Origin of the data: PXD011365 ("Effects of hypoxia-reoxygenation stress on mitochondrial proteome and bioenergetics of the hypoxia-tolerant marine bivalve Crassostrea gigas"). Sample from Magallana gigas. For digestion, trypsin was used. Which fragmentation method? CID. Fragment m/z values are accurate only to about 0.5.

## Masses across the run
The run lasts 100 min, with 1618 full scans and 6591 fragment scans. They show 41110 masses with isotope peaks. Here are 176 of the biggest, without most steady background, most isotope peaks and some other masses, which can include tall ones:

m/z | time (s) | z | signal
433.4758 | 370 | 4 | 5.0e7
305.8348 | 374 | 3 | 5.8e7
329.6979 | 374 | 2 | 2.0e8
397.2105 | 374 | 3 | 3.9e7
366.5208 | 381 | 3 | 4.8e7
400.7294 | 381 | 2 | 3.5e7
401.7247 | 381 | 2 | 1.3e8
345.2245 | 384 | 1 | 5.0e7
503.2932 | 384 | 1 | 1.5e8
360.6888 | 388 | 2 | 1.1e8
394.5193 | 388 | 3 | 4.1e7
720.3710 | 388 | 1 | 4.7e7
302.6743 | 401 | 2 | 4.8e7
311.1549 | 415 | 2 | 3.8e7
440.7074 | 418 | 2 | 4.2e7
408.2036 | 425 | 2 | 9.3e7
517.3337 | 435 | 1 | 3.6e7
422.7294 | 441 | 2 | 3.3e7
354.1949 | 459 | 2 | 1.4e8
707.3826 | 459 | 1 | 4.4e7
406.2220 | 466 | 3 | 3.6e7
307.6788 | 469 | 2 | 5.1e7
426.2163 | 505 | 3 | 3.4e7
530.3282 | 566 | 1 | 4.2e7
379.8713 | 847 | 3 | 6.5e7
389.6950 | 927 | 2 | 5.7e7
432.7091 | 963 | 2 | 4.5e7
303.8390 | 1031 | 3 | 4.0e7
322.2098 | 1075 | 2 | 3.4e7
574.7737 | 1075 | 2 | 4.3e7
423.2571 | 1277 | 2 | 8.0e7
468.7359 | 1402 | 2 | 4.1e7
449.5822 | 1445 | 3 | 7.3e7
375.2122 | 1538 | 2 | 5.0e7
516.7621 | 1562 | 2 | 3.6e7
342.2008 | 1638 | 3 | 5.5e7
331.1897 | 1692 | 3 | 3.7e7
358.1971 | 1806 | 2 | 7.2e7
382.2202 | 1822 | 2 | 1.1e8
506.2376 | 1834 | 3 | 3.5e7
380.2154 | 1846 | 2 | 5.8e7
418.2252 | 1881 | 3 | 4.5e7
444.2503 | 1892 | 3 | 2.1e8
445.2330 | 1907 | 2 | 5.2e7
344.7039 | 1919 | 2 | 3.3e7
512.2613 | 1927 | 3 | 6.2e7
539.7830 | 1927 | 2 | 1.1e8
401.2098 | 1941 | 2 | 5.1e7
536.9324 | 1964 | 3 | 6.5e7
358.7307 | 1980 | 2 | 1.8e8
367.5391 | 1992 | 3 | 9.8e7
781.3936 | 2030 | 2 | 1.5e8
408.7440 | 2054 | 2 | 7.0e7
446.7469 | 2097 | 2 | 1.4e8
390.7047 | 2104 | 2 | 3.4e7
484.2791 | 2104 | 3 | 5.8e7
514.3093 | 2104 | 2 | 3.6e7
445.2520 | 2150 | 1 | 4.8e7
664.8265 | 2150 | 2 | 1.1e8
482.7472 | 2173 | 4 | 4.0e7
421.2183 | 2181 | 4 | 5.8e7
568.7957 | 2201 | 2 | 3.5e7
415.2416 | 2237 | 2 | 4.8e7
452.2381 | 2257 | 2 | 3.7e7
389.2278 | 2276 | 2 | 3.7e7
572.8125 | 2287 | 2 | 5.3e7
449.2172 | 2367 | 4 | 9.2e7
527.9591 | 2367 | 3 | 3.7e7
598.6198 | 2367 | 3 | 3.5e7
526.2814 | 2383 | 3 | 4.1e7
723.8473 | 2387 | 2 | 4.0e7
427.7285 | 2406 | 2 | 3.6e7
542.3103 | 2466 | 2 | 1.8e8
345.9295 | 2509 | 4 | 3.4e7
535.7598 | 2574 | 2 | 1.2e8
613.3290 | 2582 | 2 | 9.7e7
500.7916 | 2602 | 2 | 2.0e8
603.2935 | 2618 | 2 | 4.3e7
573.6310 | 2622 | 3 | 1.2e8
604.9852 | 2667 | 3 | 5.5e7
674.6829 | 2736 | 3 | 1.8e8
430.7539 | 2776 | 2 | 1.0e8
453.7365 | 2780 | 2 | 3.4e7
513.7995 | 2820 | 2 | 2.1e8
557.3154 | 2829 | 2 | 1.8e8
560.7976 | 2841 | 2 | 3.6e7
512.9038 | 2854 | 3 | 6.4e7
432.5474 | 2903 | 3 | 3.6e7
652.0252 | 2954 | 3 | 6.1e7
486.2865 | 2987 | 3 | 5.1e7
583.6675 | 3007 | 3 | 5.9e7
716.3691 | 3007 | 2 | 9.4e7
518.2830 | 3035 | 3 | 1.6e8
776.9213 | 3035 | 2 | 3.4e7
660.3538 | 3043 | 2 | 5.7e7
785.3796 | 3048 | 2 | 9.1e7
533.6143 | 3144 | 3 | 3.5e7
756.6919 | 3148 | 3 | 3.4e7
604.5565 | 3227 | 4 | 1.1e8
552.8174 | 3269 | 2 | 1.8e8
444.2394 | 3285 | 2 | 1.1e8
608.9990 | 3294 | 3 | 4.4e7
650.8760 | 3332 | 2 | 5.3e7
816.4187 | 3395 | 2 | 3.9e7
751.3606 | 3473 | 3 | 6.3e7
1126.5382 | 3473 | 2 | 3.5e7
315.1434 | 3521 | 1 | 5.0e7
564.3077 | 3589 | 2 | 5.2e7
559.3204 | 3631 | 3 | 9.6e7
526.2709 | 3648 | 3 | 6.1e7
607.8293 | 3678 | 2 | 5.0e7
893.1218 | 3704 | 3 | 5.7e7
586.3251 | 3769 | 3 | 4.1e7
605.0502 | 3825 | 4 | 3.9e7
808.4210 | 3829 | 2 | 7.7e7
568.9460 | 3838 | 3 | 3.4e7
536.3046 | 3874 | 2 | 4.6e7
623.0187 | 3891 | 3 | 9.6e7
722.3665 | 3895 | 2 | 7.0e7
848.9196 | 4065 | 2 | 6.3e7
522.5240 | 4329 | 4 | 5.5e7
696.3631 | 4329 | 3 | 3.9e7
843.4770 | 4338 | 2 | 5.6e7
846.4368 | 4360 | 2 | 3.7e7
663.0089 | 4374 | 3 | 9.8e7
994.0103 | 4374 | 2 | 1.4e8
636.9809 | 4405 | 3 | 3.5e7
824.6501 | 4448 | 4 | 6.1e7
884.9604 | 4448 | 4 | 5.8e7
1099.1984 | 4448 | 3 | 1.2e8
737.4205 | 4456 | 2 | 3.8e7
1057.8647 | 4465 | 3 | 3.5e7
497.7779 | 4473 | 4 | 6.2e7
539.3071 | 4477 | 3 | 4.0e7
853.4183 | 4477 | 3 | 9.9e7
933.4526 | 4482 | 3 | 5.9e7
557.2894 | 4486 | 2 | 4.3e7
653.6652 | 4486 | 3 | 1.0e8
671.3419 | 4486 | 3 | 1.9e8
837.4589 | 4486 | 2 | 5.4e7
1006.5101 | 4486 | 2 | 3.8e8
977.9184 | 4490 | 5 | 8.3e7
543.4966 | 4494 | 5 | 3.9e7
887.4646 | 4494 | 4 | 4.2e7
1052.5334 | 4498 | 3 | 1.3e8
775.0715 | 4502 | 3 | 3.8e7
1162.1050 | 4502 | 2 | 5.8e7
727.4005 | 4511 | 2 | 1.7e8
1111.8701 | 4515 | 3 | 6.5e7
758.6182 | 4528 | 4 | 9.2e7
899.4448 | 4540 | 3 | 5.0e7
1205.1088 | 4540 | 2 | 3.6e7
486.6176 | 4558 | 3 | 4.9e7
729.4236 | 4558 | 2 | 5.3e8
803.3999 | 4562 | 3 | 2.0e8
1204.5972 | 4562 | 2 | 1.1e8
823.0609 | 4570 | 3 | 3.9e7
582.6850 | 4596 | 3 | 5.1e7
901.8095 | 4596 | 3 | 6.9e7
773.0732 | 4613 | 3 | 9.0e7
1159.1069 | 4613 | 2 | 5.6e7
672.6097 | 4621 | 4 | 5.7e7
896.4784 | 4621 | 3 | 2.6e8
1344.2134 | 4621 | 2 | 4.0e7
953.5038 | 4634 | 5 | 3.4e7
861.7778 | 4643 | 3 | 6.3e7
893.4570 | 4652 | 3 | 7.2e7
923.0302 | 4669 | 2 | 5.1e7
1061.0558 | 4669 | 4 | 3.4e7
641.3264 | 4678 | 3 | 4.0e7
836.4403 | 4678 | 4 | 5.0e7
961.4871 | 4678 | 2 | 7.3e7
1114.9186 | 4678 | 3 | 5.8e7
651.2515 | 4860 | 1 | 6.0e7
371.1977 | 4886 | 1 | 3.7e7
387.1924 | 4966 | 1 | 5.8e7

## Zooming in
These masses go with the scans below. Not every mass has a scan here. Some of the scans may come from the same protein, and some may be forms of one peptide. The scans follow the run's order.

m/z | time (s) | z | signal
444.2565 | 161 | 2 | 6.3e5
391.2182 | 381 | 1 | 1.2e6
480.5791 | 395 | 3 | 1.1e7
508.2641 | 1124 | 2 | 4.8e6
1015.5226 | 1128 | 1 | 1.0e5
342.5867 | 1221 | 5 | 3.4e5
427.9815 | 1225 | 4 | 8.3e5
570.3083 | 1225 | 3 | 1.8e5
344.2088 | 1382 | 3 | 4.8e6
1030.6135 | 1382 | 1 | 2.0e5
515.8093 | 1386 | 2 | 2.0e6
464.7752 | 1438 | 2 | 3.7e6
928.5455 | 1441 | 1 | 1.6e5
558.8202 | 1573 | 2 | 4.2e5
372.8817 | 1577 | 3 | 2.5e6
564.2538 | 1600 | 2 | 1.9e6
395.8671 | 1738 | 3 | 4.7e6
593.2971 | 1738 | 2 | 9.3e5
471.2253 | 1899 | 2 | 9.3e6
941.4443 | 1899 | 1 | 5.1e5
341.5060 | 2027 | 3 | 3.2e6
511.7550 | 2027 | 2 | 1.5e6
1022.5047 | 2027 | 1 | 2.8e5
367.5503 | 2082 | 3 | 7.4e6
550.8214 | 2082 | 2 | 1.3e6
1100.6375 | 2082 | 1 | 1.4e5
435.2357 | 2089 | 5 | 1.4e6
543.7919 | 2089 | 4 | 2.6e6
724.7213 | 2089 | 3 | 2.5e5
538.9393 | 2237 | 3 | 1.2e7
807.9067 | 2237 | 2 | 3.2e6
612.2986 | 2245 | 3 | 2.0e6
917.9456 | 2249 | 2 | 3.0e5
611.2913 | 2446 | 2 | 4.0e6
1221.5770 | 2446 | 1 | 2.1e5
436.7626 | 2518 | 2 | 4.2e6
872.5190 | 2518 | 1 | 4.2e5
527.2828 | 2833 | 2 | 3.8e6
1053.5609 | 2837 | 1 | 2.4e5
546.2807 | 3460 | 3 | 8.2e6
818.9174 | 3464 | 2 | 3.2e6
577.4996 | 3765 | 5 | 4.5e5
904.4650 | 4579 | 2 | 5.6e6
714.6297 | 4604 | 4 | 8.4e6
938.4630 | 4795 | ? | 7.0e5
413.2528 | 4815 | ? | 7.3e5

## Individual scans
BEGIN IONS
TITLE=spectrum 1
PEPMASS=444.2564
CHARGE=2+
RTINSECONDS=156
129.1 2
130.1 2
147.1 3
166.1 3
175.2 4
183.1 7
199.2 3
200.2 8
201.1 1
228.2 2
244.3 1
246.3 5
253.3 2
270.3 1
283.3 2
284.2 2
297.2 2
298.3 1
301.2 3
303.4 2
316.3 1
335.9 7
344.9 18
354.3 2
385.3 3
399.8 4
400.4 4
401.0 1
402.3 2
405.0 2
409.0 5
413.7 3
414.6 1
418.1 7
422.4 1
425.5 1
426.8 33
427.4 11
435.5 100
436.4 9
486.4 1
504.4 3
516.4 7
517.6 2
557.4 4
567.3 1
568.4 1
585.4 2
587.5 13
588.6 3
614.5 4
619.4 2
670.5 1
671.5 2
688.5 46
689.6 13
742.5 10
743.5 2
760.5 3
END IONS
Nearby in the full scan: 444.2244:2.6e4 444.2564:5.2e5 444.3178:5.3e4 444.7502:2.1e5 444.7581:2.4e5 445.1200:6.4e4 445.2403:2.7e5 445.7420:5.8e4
Annotation:
175.2  y1 +R
303.4  y2 +K
516.4  y4 +NV
587.5  y5 +A
688.5  y6 +T
344.9  y6^2
409.0  y7^2 +Q
200.2  b2 +AQ
301.2  b3 +T
585.4  b6 +ANV
385.3  y3-NH3
671.5  y6-NH3
183.1  b2-NH3
284.2  b3-NH3
354.3  b4-H2O
557.4  a6
435.5  p-H2O^2
517.6  y4 iso1
588.6  y5 iso1
689.6  y6 iso1
Best match: AQTANVKR (0.99)
Protein: Flotillin-2 (CGI_10024320, K1QGA2, Magallana gigas)

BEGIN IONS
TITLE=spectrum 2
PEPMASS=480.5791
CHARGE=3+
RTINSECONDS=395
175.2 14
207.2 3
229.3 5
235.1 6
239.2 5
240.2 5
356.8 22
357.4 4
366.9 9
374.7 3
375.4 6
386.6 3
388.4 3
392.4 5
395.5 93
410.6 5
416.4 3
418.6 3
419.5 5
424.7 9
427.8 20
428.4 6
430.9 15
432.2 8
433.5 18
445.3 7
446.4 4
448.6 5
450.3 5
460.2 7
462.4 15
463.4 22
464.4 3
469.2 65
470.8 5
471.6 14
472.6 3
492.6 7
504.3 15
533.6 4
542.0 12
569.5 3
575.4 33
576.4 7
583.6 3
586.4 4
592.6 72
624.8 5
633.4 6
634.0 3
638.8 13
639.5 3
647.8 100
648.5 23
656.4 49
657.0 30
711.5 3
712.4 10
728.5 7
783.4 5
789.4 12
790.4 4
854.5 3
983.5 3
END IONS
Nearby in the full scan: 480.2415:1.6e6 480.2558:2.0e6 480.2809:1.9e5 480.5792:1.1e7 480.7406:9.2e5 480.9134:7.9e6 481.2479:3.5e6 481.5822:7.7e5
Annotation:
175.2  y1 +R
375.4  y3 +AE
504.3  y4 +E
575.4  y5 +A
712.4  y6 +H
356.8  y6^2
783.4  y7 +A
392.4  y7^2
854.5  y8 +A
427.8  y8^2
983.5  y9 +E
542.0  y10^2 +V
592.6  y11^2 +T
395.5  y11^3
656.4  y12^2 +Q
586.4  b5
728.5  b7 +AA
433.5  b8^2 +H
469.2  b9^2 +A
633.4  b12^2 +EAE
239.2  b2-H2O
240.2  b2-NH3
711.5  b7-NH3
576.4  y5 iso1
Best match: KQTVEAAHAEAER (0.99)
Protein: Flotillin-2 (CGI_10024320, K1QGA2, Magallana gigas)

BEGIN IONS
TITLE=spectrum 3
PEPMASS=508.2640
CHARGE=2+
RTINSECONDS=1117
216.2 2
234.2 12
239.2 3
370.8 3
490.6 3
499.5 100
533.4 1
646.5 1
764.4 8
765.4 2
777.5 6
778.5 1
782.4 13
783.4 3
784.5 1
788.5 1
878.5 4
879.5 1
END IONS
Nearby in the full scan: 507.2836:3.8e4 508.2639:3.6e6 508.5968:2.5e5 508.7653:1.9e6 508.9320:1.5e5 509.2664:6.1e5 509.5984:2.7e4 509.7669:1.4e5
Annotation:
234.2  y2 +SK
533.4  y5 +IAD
777.5  y7 +MI
878.5  y8 +T
239.2  b2 +HT
782.4  b7
764.4  b7-H2O
499.5  p-H2O^2
778.5  y7 iso1
783.4  b7 iso1
879.5  y8 iso1
Best match: HTMIIADSK (0.99)
Protein: Dolichyl-diphosphooligosaccharide--protein glycosyltransferase 48 kDa subunit (A0A8W8K5P7, Magallana gigas)

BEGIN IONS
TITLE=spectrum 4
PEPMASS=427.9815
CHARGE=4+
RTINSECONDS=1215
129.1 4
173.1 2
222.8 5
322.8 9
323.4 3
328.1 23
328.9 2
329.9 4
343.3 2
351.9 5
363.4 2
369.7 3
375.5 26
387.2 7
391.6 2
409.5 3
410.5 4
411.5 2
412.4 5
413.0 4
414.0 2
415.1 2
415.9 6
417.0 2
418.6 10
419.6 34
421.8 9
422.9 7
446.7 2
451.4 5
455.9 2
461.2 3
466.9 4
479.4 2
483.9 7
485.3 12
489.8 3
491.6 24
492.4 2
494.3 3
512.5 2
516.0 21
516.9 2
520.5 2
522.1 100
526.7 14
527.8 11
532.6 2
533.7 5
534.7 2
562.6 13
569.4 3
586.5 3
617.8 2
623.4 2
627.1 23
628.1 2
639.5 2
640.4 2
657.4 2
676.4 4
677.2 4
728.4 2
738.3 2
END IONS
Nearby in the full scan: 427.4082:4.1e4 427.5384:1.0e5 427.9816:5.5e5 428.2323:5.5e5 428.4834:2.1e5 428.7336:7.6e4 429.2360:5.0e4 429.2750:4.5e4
Against scan 2, the neutral mass is about 269.18 Da heavier. Shared peaks include that scan's b7. Moved by the same mass, divided by the ion's charge: scan 2's y6^2 to 491.6 (y8^2 here), y7^2 to 526.7 (y9^2 here), y8^2 to 562.6 (y10^2 here), y10^2 to 676.4 (y12^2 here), y11^3 to 485.3 (y13^3 here).
Annotation:
322.8  y5^2
491.6  y8^2 +HAE
328.1  y8^3
526.7  y9^2 +A
562.6  y10^2 +A
375.5  y10^3
627.1  y11^2 +E
418.6  y11^3
676.4  y12^2 +V
485.3  y13^3 +T
728.4  b7
Best match: KQTVEAAHAEAERIR (0.99)
Protein: Flotillin-2 (CGI_10024320, K1QGA2, Magallana gigas)

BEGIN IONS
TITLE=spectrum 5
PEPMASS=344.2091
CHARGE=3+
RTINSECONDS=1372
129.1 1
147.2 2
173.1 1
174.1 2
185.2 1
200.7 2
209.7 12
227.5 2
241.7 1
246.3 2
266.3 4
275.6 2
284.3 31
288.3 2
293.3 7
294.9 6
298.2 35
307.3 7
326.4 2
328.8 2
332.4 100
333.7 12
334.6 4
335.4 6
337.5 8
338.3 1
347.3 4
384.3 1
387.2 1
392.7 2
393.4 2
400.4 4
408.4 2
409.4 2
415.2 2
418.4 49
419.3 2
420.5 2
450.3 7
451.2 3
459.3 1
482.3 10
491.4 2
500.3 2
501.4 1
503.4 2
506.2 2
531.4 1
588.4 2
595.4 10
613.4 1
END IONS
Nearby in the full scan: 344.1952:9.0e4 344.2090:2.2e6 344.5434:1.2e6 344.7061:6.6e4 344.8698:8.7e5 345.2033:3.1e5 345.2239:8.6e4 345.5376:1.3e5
Annotation:
347.3  y3 +TVK
174.1  y3^2
418.4  y4 +A
209.7  y4^2
266.3  y5^2 +I
307.3  b5^2
482.3  b4-H2O
595.4  b5-H2O
298.2  b5-H2O^2
333.7  b6-H2O^2
419.3  y4 iso1
Best match: EKELIATVK (0.99)
Protein: Flotillin-2 (CGI_10024320, K1QGA2, Magallana gigas)

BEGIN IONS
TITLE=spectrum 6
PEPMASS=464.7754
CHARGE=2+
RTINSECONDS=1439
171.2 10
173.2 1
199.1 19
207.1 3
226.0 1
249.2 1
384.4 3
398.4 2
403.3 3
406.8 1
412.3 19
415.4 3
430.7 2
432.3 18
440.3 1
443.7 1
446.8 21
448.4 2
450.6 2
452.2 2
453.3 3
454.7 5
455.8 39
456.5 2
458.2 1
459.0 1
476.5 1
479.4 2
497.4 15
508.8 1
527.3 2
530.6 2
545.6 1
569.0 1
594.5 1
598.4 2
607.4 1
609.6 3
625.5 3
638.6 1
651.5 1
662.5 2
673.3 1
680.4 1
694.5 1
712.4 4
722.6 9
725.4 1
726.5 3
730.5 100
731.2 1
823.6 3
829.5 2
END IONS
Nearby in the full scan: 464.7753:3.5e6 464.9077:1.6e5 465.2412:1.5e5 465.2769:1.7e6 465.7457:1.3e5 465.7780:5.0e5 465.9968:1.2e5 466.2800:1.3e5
Annotation:
207.1  y2 +TS
432.3  y5 +PGA
730.5  y8 +GKI
829.5  y9 +V
415.4  y9^2
199.1  b2 +VV
384.4  b4 +GK
497.4  b5 +I
722.6  b8 +PGA
823.6  b9 +T
412.3  b9^2
712.4  y8-H2O
171.2  a2
455.8  p-H2O^2
Best match: VVGKIPGATS (0.99)
Protein: Flotillin-2 (CGI_10024320, K1QGA2, Magallana gigas)

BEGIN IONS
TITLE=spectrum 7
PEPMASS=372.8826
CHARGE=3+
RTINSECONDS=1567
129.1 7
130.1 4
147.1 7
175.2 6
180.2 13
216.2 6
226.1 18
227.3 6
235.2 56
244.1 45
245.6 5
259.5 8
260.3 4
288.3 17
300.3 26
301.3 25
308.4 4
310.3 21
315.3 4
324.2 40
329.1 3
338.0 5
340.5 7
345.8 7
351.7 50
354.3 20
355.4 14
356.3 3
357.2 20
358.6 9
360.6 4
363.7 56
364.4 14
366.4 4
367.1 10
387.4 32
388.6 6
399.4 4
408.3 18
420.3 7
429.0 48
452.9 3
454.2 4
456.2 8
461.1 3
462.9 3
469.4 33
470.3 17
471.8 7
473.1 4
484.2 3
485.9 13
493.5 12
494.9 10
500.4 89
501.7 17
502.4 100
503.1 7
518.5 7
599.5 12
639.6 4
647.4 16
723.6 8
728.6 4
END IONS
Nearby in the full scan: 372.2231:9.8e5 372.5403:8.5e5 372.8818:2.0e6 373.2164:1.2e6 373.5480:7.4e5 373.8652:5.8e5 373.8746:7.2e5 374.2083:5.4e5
Annotation:
147.1  y1 +K
599.5  y5
300.3  y5^2
728.6  y6 +E
429.0  y7^2 +K
518.5  b4
308.4  b5^2 +P
485.9  b8^2 +ELL
129.1  y1-H2O
493.5  y8-H2O^2
363.7  b6-H2O^2
502.4  y4 or y8^2
367.1  p-H2O^3
Best match: IM(+15.99)KEPELLK (0.95)
Protein: Flotillin-2 (CGI_10024320, K1QGA2, Magallana gigas)

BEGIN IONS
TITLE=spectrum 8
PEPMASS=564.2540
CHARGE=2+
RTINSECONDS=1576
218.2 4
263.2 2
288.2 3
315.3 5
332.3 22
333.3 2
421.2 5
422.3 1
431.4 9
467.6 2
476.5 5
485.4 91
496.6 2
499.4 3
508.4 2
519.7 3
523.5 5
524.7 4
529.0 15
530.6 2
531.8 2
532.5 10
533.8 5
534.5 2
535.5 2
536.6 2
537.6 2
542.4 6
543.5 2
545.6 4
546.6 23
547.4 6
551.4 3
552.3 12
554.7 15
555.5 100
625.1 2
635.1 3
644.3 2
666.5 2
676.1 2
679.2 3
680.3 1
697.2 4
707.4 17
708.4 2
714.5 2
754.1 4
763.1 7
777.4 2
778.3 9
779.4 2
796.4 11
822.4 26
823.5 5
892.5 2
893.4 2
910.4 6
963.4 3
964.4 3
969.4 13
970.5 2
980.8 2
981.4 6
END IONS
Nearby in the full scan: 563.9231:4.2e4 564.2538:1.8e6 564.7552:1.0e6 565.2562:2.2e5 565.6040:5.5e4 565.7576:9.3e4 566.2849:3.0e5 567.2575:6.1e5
Annotation:
218.2  y2 +AK
332.3  y3 +N
431.4  y4 +V
707.4  y6 +M(+15.99)E
822.4  y7 +D
969.4  y8 +F
485.4  y8^2
529.0  y9^2 +S
421.2  b4
697.2  b6 +M(+15.99)E
796.4  b7 +V
910.4  b8 +N
981.4  b9 +A
542.4  y5-H2O
288.2  b3-H2O
679.2  b6-H2O
778.3  b7-H2O
893.4  b8-NH3
963.4  b9-H2O
964.4  b9-NH3
555.5  p-H2O^2
422.3  b4 iso1
543.5  y5-H2O iso1
680.3  b6-H2O iso1
708.4  y6 iso1
779.4  b7-H2O iso1
823.5  y7 iso1
970.5  y8 iso1
Best match: ASFDM(+15.99)EVNAK (0.99)
Protein: Flotillin-2 (CGI_10024320, K1QGA2, Magallana gigas)

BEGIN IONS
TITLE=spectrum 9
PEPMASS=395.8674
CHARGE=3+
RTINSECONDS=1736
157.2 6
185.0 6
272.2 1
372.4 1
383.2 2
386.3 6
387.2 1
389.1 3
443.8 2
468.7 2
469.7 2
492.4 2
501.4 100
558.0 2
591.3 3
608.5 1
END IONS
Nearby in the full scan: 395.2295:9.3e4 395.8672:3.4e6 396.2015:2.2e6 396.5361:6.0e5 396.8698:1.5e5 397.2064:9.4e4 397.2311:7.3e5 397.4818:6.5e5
Annotation:
608.5  y6
386.3  y7^2 +Y
443.8  y8^2 +D
501.4  y9^2 +D
558.0  y10^2 +I
185.0  b2 +AI
591.3  y6-NH3
157.2  a2
Best match: AIDDYPHAVGK (0.99)
Protein: Dolichyl-diphosphooligosaccharide--protein glycosyltransferase 48 kDa subunit (A0A8W8K5P7, Magallana gigas)

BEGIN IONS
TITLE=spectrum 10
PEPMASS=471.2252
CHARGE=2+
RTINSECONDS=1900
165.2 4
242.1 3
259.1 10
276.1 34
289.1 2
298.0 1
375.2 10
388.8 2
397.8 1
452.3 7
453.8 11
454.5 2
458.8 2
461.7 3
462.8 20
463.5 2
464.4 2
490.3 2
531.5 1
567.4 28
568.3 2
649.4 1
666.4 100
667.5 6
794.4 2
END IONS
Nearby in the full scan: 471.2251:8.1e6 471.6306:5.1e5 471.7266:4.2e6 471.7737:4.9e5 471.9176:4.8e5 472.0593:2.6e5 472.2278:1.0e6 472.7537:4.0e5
Annotation:
452.3  y3 +YNR
567.4  y4 +D
666.4  y5 +V
276.1  b2 +FQ
375.2  b3 +V
490.3  b4 +D
388.8  y6-H2O^2
259.1  b2-NH3
568.3  y4 iso1
667.5  y5 iso1
Best match: FQVDYNR (0.99)
Protein: Dolichyl-diphosphooligosaccharide--protein glycosyltransferase 48 kDa subunit (A0A8W8K5P7, Magallana gigas)

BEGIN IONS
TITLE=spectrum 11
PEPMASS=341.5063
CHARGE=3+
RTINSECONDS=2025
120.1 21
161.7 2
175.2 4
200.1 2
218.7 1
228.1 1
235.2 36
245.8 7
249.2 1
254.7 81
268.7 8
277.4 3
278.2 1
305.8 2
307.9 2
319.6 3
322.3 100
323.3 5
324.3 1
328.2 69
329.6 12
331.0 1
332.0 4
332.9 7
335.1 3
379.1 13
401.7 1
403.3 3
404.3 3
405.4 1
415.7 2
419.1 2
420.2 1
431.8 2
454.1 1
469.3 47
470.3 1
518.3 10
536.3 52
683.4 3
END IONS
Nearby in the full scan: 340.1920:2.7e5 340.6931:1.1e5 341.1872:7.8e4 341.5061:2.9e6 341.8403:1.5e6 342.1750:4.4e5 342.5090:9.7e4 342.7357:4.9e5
Annotation:
175.2  y1 +R
322.3  y2 +F
161.7  y2^2
469.3  y3 +F
235.2  y3^2
328.2  y5^2 +SV
536.3  b5-H2O
268.7  b5-H2O^2
683.4  b6-H2O
120.1  Imm-F
470.3  y3 iso1
Best match: ETHSVFFR (0.95)
Protein: Dolichyl-diphosphooligosaccharide--protein glycosyltransferase 48 kDa subunit (A0A8W8K5P7, Magallana gigas)

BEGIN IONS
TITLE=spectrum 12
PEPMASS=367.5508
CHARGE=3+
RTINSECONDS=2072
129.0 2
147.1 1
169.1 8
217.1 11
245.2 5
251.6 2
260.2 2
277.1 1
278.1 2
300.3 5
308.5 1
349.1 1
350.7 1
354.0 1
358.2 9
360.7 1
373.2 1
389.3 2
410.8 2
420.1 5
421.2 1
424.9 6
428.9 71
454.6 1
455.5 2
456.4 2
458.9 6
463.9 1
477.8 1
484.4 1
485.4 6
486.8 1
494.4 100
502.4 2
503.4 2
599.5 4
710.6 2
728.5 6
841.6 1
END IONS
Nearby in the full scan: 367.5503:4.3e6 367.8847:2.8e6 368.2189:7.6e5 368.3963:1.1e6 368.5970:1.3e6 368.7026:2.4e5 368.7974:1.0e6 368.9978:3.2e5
Annotation:
428.9  y7^2
494.4  y8^2 +M
245.2  b2 +IM
129.0  y1-H2O
217.1  a2
Best match: IMKEPELLK (0.99)
Protein: Flotillin-2 (CGI_10024320, K1QGA2, Magallana gigas)

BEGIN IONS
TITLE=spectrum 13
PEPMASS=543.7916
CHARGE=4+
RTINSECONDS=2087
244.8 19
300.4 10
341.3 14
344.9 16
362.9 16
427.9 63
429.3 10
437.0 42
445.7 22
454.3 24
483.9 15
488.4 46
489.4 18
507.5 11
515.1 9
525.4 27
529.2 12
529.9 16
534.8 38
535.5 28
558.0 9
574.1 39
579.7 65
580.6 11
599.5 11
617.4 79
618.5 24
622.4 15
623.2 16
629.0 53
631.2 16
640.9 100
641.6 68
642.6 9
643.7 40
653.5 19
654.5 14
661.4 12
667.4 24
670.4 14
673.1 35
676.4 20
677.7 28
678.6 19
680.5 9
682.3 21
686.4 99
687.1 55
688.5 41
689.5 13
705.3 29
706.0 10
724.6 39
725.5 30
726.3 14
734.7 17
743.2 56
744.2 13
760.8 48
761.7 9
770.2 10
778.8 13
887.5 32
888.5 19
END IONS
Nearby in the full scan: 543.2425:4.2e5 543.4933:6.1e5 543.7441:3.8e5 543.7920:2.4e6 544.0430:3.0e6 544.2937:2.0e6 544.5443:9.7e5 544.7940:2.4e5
Annotation:
488.4  y4
244.8  y4^2
617.4  y5 +E
688.5  y6 +A
344.9  y6^2
529.9  y9^2 +EQL
579.7  y10^2 +V
643.7  y11^2 +K
760.8  y13^2 +AY
574.1  y15^3 +AQ
673.1  y18^3 +PAE
454.3  b4
525.4  b5 +A
653.5  b6 +Q
362.9  b7^2 +A
887.5  b8 +Y
558.0  b10^2 +KV
622.4  b11^2 +E
686.4  b12^2 +Q
743.2  b13^2 +L
778.8  b14^2 +A
489.4  y4 iso1
618.5  y5 iso1
689.5  y6 iso1
888.5  b8 iso1
Best match: RPAEAQAYKVEQLAEGQRK (0.99)
Protein: Flotillin-2 (CGI_10024320, K1QGA2, Magallana gigas)

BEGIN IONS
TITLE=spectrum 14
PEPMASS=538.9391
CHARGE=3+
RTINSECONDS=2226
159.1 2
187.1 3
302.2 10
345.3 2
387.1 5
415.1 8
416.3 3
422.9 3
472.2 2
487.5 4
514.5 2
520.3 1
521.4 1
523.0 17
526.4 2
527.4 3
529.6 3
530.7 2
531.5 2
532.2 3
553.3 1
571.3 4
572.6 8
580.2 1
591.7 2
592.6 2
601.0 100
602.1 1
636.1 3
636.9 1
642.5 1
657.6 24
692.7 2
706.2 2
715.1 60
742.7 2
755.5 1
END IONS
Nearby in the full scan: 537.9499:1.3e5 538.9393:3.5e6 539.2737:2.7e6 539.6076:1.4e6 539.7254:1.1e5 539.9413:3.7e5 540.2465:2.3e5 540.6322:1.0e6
Annotation:
345.3  y3 +GIR
531.5  y5 +DA
422.9  y8^2 +ANK
487.5  y9^2 +E
523.0  y10^2 +A
572.6  y11^2 +V
601.0  y12^2 +G
657.6  y13^2 +I
715.1  y14^2 +D
187.1  b2 +DA
302.2  b3 +D
415.1  b4 +I
472.2  b5 +G
571.3  b6 +V
636.1  b13^2
Best match: DADIGVAEANKDAGIR (0.99)
Protein: Flotillin-2 (CGI_10024320, K1QGA2, Magallana gigas)

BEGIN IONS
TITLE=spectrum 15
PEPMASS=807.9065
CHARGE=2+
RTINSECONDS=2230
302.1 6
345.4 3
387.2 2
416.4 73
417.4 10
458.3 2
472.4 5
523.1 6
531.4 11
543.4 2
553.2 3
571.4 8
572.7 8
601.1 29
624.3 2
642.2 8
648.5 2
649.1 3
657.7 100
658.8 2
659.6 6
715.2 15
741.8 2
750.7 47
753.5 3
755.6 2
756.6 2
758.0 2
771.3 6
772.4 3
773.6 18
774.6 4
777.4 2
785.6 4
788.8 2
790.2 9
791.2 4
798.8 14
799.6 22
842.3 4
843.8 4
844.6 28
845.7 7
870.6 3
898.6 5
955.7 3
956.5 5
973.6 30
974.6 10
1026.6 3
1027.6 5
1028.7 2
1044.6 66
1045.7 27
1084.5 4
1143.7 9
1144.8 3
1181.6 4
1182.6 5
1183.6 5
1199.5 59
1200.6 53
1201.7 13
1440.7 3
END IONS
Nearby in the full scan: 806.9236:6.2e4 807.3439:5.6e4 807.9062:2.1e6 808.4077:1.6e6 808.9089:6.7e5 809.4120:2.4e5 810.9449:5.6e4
Same neutral mass as scan 14, at another charge and at about the same time. Shared peaks include scan 14's b3, b5, b6, y3, y5, y12^2, y13^2 and y14^2.
Annotation:
345.4  y3 +GIR
416.4  y4 +A
531.4  y5 +D
659.6  y6 +K
773.6  y7 +N
844.6  y8 +A
973.6  y9 +E
1044.6  y10 +A
1143.7  y11 +V
601.1  y12^2 +G
657.7  y13^2 +I
715.2  y14^2 +D
750.7  y15^2 +A
302.1  b3 +DAD
472.4  b5 +IG
571.4  b6 +V
771.3  b8 +AE
842.3  b9 +A
956.5  b10 +N
1199.5  b12 +KD
1440.7  b15 +AGI
955.7  y9-H2O
1026.6  y10-H2O
1027.6  y10-NH3
553.2  b6-H2O
624.3  b7-H2O
753.5  b8-H2O
1181.6  b12-H2O
387.2  a4
543.4  a6
798.8  p-H2O^2
417.4  y4 iso1
772.4  b8 iso1
774.6  y7 iso1
845.7  y8 iso1
974.6  y9 iso1
1028.7  y10-NH3 iso1
1045.7  y10 iso1
1144.8  y11 iso1
Best match: DADIGVAEANKDAGIR (0.99)
Protein: Flotillin-2 (CGI_10024320, K1QGA2, Magallana gigas)

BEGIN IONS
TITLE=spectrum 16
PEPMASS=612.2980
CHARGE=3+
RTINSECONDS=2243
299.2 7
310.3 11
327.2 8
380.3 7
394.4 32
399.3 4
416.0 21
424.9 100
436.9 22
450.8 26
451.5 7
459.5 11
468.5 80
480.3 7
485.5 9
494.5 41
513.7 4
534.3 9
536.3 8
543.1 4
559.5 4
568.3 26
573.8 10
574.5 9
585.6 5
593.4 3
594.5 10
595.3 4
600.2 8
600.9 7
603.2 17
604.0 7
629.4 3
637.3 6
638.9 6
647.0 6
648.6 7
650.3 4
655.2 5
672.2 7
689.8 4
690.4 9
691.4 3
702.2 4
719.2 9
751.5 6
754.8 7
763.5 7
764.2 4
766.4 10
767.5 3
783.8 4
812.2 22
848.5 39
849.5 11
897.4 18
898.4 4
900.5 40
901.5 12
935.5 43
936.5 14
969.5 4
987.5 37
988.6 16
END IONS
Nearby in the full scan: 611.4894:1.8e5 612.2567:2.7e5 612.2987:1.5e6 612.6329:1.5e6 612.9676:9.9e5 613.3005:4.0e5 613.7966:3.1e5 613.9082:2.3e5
Annotation:
310.3  y2 +YK
536.3  y4 +PE
637.3  y5 +T
751.5  y6 +N
848.5  y7 +P
424.9  y7^2
935.5  y8 +S
468.5  y8^2
573.8  y10^2 +PI
719.2  y12^2 +KY
812.2  y14^2 +GE
399.3  b4
690.4  b6 +KY
394.4  b7^2 +P
900.5  b8 +I
450.8  b8^2
987.5  b9 +S
494.5  b9^2
650.3  b12^2 +PNT
763.5  b14^2 +PE
459.5  y8-H2O^2
969.5  b9-H2O
485.5  b9-H2O^2
691.4  b6 iso1
849.5  y7 iso1
901.5  b8 iso1
936.5  y8 iso1
988.6  b9 iso1
Best match: DPGEKYPISPNTPEYK (0.99)
Protein: N-acetylgalactosamine-6-sulfatase (CGI_10019086, K1RN39, Magallana gigas)

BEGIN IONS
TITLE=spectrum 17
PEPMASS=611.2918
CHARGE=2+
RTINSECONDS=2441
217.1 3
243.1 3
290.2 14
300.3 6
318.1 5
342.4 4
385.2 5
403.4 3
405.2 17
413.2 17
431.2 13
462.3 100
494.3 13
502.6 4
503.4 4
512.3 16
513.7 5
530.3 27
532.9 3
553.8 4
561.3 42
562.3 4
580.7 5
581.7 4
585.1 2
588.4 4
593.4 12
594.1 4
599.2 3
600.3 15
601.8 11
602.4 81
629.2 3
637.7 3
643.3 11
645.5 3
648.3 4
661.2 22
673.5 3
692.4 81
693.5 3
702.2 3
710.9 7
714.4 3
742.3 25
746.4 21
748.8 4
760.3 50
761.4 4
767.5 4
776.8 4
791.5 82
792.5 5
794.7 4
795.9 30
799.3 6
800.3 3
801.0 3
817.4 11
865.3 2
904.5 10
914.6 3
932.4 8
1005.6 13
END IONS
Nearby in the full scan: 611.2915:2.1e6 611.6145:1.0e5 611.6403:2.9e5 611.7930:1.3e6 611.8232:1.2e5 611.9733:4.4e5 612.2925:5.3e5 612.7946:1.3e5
Annotation:
405.2  y3 +DDR
462.3  y4 +G
561.3  y5 +V
692.4  y6 +M
791.5  y7 +V
904.5  y8 +I
1005.6  y9 +T
217.1  b2 +TD
431.2  b4 +TI
530.3  b5 +V
661.2  b6 +M
760.3  b7 +V
817.4  b8 +G
932.4  b9 +D
494.3  y9-H2O^2
300.3  b3-H2O
413.2  b4-H2O
512.3  b5-H2O
643.3  b6-H2O
403.4  a4
290.2  y2 or a3
602.4  p-H2O^2
562.3  y5 iso1
693.5  y6 iso1
761.4  b7 iso1
792.5  y7 iso1
Best match: TDTIVMVGDDR (0.99)
Protein: Flotillin-2 (CGI_10024320, K1QGA2, Magallana gigas)

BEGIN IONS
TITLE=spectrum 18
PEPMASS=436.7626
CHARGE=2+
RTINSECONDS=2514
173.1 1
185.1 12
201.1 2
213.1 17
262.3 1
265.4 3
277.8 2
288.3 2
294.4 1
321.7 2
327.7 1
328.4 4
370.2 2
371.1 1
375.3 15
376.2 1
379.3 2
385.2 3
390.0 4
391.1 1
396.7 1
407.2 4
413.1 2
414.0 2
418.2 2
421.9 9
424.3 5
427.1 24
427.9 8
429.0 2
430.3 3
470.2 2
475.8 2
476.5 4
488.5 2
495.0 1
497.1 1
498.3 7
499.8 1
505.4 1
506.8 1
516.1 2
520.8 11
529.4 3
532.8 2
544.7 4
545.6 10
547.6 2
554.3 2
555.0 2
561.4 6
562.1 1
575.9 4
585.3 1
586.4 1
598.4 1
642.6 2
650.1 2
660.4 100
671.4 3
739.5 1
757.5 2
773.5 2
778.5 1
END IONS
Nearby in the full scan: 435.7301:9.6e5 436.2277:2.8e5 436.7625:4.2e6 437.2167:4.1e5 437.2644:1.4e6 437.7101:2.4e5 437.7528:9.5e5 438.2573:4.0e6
Annotation:
375.3  y3 +SLR
488.5  y4 +I
545.6  y5 +G
660.4  y6 +D
213.1  b2 +VI
328.4  b3 +D
385.2  b4 +G
498.3  b5 +I
185.1  a2
376.2  y3 iso1
Best match: VIDGISLR (0.99)
Protein: N-acetylgalactosamine-6-sulfatase (CGI_10019086, K1RN39, Magallana gigas)

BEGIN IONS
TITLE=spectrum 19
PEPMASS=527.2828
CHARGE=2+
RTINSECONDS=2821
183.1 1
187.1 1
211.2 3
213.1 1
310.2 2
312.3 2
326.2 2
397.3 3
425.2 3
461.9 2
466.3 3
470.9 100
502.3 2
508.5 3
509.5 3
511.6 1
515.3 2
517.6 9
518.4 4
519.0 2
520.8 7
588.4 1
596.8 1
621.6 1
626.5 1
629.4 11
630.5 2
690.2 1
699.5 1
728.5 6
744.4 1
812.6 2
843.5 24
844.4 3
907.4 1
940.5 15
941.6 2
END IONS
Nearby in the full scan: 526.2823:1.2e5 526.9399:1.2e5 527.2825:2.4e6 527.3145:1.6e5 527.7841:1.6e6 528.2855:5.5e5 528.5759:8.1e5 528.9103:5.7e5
Annotation:
310.2  y2 +YK
466.3  y4 +GV
629.4  y5 +Y
728.5  y6 +V
843.5  y7 +D
940.5  y8 +P
470.9  y8^2
211.2  b2 +LP
425.2  b4 +DV
744.4  b7 +YGV
397.3  a4
630.5  y5 iso1
844.4  y7 iso1
941.6  y8 iso1
Best match: LPDVYGVYK (0.99)
Protein: Dolichyl-diphosphooligosaccharide--protein glycosyltransferase 48 kDa subunit (A0A8W8K5P7, Magallana gigas)

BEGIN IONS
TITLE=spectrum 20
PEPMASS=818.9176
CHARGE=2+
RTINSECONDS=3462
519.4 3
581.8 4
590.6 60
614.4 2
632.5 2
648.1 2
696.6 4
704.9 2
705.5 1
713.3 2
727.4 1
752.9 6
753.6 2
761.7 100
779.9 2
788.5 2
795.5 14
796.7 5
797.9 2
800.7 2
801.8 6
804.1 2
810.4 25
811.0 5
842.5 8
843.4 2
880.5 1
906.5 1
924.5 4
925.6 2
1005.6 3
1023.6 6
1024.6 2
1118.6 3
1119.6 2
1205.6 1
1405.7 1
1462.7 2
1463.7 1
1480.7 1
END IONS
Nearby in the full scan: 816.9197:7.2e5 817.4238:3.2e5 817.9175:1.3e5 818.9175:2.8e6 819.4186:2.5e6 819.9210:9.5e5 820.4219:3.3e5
Annotation:
519.4  y5
632.5  y6 +L
795.5  y7 +Y
924.5  y8 +E
1023.6  y9 +V
590.6  y10^2 +R
761.7  y13^2 +IND
842.5  b7
1118.6  b9 +YL
1405.7  b12 +SSL
796.7  y7 iso1
843.4  b7 iso1
925.6  y8 iso1
1024.6  y9 iso1
1119.6  b9 iso1
Best match: DINDRVEYLSSLGR (0.99)
Protein: Flotillin-2 (CGI_10024320, K1QGA2, Magallana gigas)

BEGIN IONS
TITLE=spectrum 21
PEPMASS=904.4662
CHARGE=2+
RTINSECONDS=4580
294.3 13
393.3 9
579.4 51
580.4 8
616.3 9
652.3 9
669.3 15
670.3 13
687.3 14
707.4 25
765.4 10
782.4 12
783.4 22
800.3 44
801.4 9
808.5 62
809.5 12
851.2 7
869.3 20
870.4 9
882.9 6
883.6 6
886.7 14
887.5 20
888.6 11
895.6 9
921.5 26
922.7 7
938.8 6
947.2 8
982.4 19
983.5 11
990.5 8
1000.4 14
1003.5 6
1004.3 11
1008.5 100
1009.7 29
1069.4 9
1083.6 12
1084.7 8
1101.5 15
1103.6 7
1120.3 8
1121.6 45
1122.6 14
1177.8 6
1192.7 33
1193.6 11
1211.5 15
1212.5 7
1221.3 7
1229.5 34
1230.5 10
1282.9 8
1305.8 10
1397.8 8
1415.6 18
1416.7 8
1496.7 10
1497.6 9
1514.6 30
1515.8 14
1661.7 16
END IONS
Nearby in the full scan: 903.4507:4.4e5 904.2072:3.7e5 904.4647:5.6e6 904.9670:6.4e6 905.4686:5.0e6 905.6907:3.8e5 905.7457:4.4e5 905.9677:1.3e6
Annotation:
294.3  y2 +FK
393.3  y3 +V
579.4  y4 +W
707.4  y5 +Q
808.5  y6 +T
921.5  y7 +L
1008.5  y8 +S
1121.6  y9 +L
1192.7  y10 +A
1305.8  y11 +L
616.3  b6
687.3  b7 +A
800.3  b8 +L
887.5  b9 +S
1000.4  b10 +L
1101.5  b11 +T
1229.5  b12 +Q
1415.6  b13 +W
1514.6  b14 +V
1661.7  b15 +F
990.5  y8-H2O
1103.6  y9-H2O
669.3  b7-H2O
782.4  b8-H2O
783.4  b8-NH3
982.4  b10-H2O
1083.6  b11-H2O
1211.5  b12-H2O
1496.7  b14-H2O
895.6  p-H2O^2
580.4  y4 iso1
801.4  b8 iso1
809.5  y6 iso1
888.6  b9 iso1
922.7  y7 iso1
983.5  b10-H2O iso1
1009.7  y8 iso1
1084.7  b11-H2O iso1
1122.6  y9 iso1
1193.6  y10 iso1
1230.5  b12 iso1
1416.7  b13 iso1
1497.6  b14-H2O iso1
1515.8  b14 iso1
Best match: SGNEDLALSLTQWVFK (0.99)
Protein: Dolichyl-diphosphooligosaccharide--protein glycosyltransferase 48 kDa subunit (A0A8W8K5P7, Magallana gigas)

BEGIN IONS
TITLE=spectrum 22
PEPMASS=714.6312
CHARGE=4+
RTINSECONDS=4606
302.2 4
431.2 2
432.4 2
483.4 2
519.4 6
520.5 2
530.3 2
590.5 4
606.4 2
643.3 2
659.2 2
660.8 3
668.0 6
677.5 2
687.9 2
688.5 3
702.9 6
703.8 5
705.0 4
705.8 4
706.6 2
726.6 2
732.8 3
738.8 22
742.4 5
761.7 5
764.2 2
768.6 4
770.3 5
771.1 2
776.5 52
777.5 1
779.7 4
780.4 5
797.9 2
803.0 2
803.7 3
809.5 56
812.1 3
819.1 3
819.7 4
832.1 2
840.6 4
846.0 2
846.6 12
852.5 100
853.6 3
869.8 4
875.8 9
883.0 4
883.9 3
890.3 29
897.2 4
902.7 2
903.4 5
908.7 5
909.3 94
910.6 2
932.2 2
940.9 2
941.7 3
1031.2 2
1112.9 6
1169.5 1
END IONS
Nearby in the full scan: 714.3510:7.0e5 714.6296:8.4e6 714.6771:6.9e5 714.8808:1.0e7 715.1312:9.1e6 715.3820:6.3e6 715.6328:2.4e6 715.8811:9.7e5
Annotation:
519.4  y5
819.1  y14^2
883.0  y15^2 +K
738.8  y19^3
776.5  y20^3 +L
809.5  y21^3 +V
852.5  y22^3 +E
890.3  y23^3 +I
909.3  y24^3 +G
302.2  b3 +MGI
431.2  b4 +E
530.3  b5 +V
643.3  b6 +L
668.0  b12^2
875.8  b23^3
520.5  y5 iso1
Best match: MGIEVLSFTIKDINDRVEYLSSLGR (0.99)
Protein: Flotillin-2 (CGI_10024320, K1QGA2, Magallana gigas)

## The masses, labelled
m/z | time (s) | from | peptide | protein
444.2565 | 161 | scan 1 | AQTANVKR | Flotillin-2 (K1QGA2)
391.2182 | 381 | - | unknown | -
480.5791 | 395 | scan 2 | KQTVEAAHAEAER | Flotillin-2 (K1QGA2)
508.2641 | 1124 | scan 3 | HTMIIADSK | Dolichyl-diphosphooligosaccharide--protein glycosyltransferase 48 kDa subunit (A0A8W8K5P7)
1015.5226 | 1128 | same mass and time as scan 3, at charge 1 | HTMIIADSK | Dolichyl-diphosphooligosaccharide--protein glycosyltransferase 48 kDa subunit (A0A8W8K5P7)
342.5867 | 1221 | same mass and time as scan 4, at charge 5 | KQTVEAAHAEAERIR | Flotillin-2 (K1QGA2)
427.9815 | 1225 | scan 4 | KQTVEAAHAEAERIR | Flotillin-2 (K1QGA2)
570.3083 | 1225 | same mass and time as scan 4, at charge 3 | KQTVEAAHAEAERIR | Flotillin-2 (K1QGA2)
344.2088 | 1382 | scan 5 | EKELIATVK | Flotillin-2 (K1QGA2)
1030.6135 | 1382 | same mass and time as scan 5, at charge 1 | EKELIATVK | Flotillin-2 (K1QGA2)
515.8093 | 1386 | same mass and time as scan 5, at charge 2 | EKELIATVK | Flotillin-2 (K1QGA2)
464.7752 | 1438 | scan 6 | VVGKIPGATS | Flotillin-2 (K1QGA2)
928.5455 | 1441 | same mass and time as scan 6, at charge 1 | VVGKIPGATS | Flotillin-2 (K1QGA2)
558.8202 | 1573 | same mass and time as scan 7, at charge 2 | IM(+15.99)KEPELLK | Flotillin-2 (K1QGA2)
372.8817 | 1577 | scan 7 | IM(+15.99)KEPELLK | Flotillin-2 (K1QGA2)
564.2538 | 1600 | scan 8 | ASFDM(+15.99)EVNAK | Flotillin-2 (K1QGA2)
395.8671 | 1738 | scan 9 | AIDDYPHAVGK | Dolichyl-diphosphooligosaccharide--protein glycosyltransferase 48 kDa subunit (A0A8W8K5P7)
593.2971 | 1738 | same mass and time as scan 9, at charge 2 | AIDDYPHAVGK | Dolichyl-diphosphooligosaccharide--protein glycosyltransferase 48 kDa subunit (A0A8W8K5P7)
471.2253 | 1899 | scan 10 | FQVDYNR | Dolichyl-diphosphooligosaccharide--protein glycosyltransferase 48 kDa subunit (A0A8W8K5P7)
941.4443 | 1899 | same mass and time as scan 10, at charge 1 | FQVDYNR | Dolichyl-diphosphooligosaccharide--protein glycosyltransferase 48 kDa subunit (A0A8W8K5P7)
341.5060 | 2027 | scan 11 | ETHSVFFR | Dolichyl-diphosphooligosaccharide--protein glycosyltransferase 48 kDa subunit (A0A8W8K5P7)
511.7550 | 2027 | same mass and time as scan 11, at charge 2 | ETHSVFFR | Dolichyl-diphosphooligosaccharide--protein glycosyltransferase 48 kDa subunit (A0A8W8K5P7)
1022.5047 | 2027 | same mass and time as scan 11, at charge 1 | ETHSVFFR | Dolichyl-diphosphooligosaccharide--protein glycosyltransferase 48 kDa subunit (A0A8W8K5P7)
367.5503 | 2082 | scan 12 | IMKEPELLK | Flotillin-2 (K1QGA2)
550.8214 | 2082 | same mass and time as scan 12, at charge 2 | IMKEPELLK | Flotillin-2 (K1QGA2)
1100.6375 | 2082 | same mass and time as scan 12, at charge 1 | IMKEPELLK | Flotillin-2 (K1QGA2)
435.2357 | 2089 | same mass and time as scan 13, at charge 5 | RPAEAQAYKVEQLAEGQRK | Flotillin-2 (K1QGA2)
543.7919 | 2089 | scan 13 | RPAEAQAYKVEQLAEGQRK | Flotillin-2 (K1QGA2)
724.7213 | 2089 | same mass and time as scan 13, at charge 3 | RPAEAQAYKVEQLAEGQRK | Flotillin-2 (K1QGA2)
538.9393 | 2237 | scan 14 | DADIGVAEANKDAGIR | Flotillin-2 (K1QGA2)
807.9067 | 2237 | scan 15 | DADIGVAEANKDAGIR | Flotillin-2 (K1QGA2)
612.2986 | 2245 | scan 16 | DPGEKYPISPNTPEYK | N-acetylgalactosamine-6-sulfatase (K1RN39)
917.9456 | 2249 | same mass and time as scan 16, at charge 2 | DPGEKYPISPNTPEYK | N-acetylgalactosamine-6-sulfatase (K1RN39)
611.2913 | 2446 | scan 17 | TDTIVMVGDDR | Flotillin-2 (K1QGA2)
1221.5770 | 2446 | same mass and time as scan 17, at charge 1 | TDTIVMVGDDR | Flotillin-2 (K1QGA2)
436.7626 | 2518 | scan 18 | VIDGISLR | N-acetylgalactosamine-6-sulfatase (K1RN39)
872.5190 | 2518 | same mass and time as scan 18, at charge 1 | VIDGISLR | N-acetylgalactosamine-6-sulfatase (K1RN39)
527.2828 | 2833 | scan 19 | LPDVYGVYK | Dolichyl-diphosphooligosaccharide--protein glycosyltransferase 48 kDa subunit (A0A8W8K5P7)
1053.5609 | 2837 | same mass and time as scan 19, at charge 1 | LPDVYGVYK | Dolichyl-diphosphooligosaccharide--protein glycosyltransferase 48 kDa subunit (A0A8W8K5P7)
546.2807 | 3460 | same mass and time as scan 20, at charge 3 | DINDRVEYLSSLGR | Flotillin-2 (K1QGA2)
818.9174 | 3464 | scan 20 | DINDRVEYLSSLGR | Flotillin-2 (K1QGA2)
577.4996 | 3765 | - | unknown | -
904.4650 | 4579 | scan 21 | SGNEDLALSLTQWVFK | Dolichyl-diphosphooligosaccharide--protein glycosyltransferase 48 kDa subunit (A0A8W8K5P7)
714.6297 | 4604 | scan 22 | MGIEVLSFTIKDINDRVEYLSSLGR | Flotillin-2 (K1QGA2)
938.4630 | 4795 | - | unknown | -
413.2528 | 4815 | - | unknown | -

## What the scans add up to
- Scans 1, 2, 4, 5, 6, 7, 8, 12, 13, 14, 15, 17, 20 and 22: 12 peptides of Flotillin-2 (CGI_10024320, K1QGA2, Magallana gigas). These scans cover residues 105-113, 173-221, 252-261, 307-348, 406-416 and 443-452 of its 452 residues.
- Scans 3, 9, 10, 11, 19 and 21: 6 peptides of Dolichyl-diphosphooligosaccharide--protein glycosyltransferase 48 kDa subunit (A0A8W8K5P7, Magallana gigas). These scans cover residues 32-39, 144-152, 203-213, 259-274 and 354-369 of its 431 residues.
- Scans 16 and 18: 2 peptides of N-acetylgalactosamine-6-sulfatase (CGI_10019086, K1RN39, Magallana gigas). These scans cover residues 350-357 and 435-450 of its 511 residues.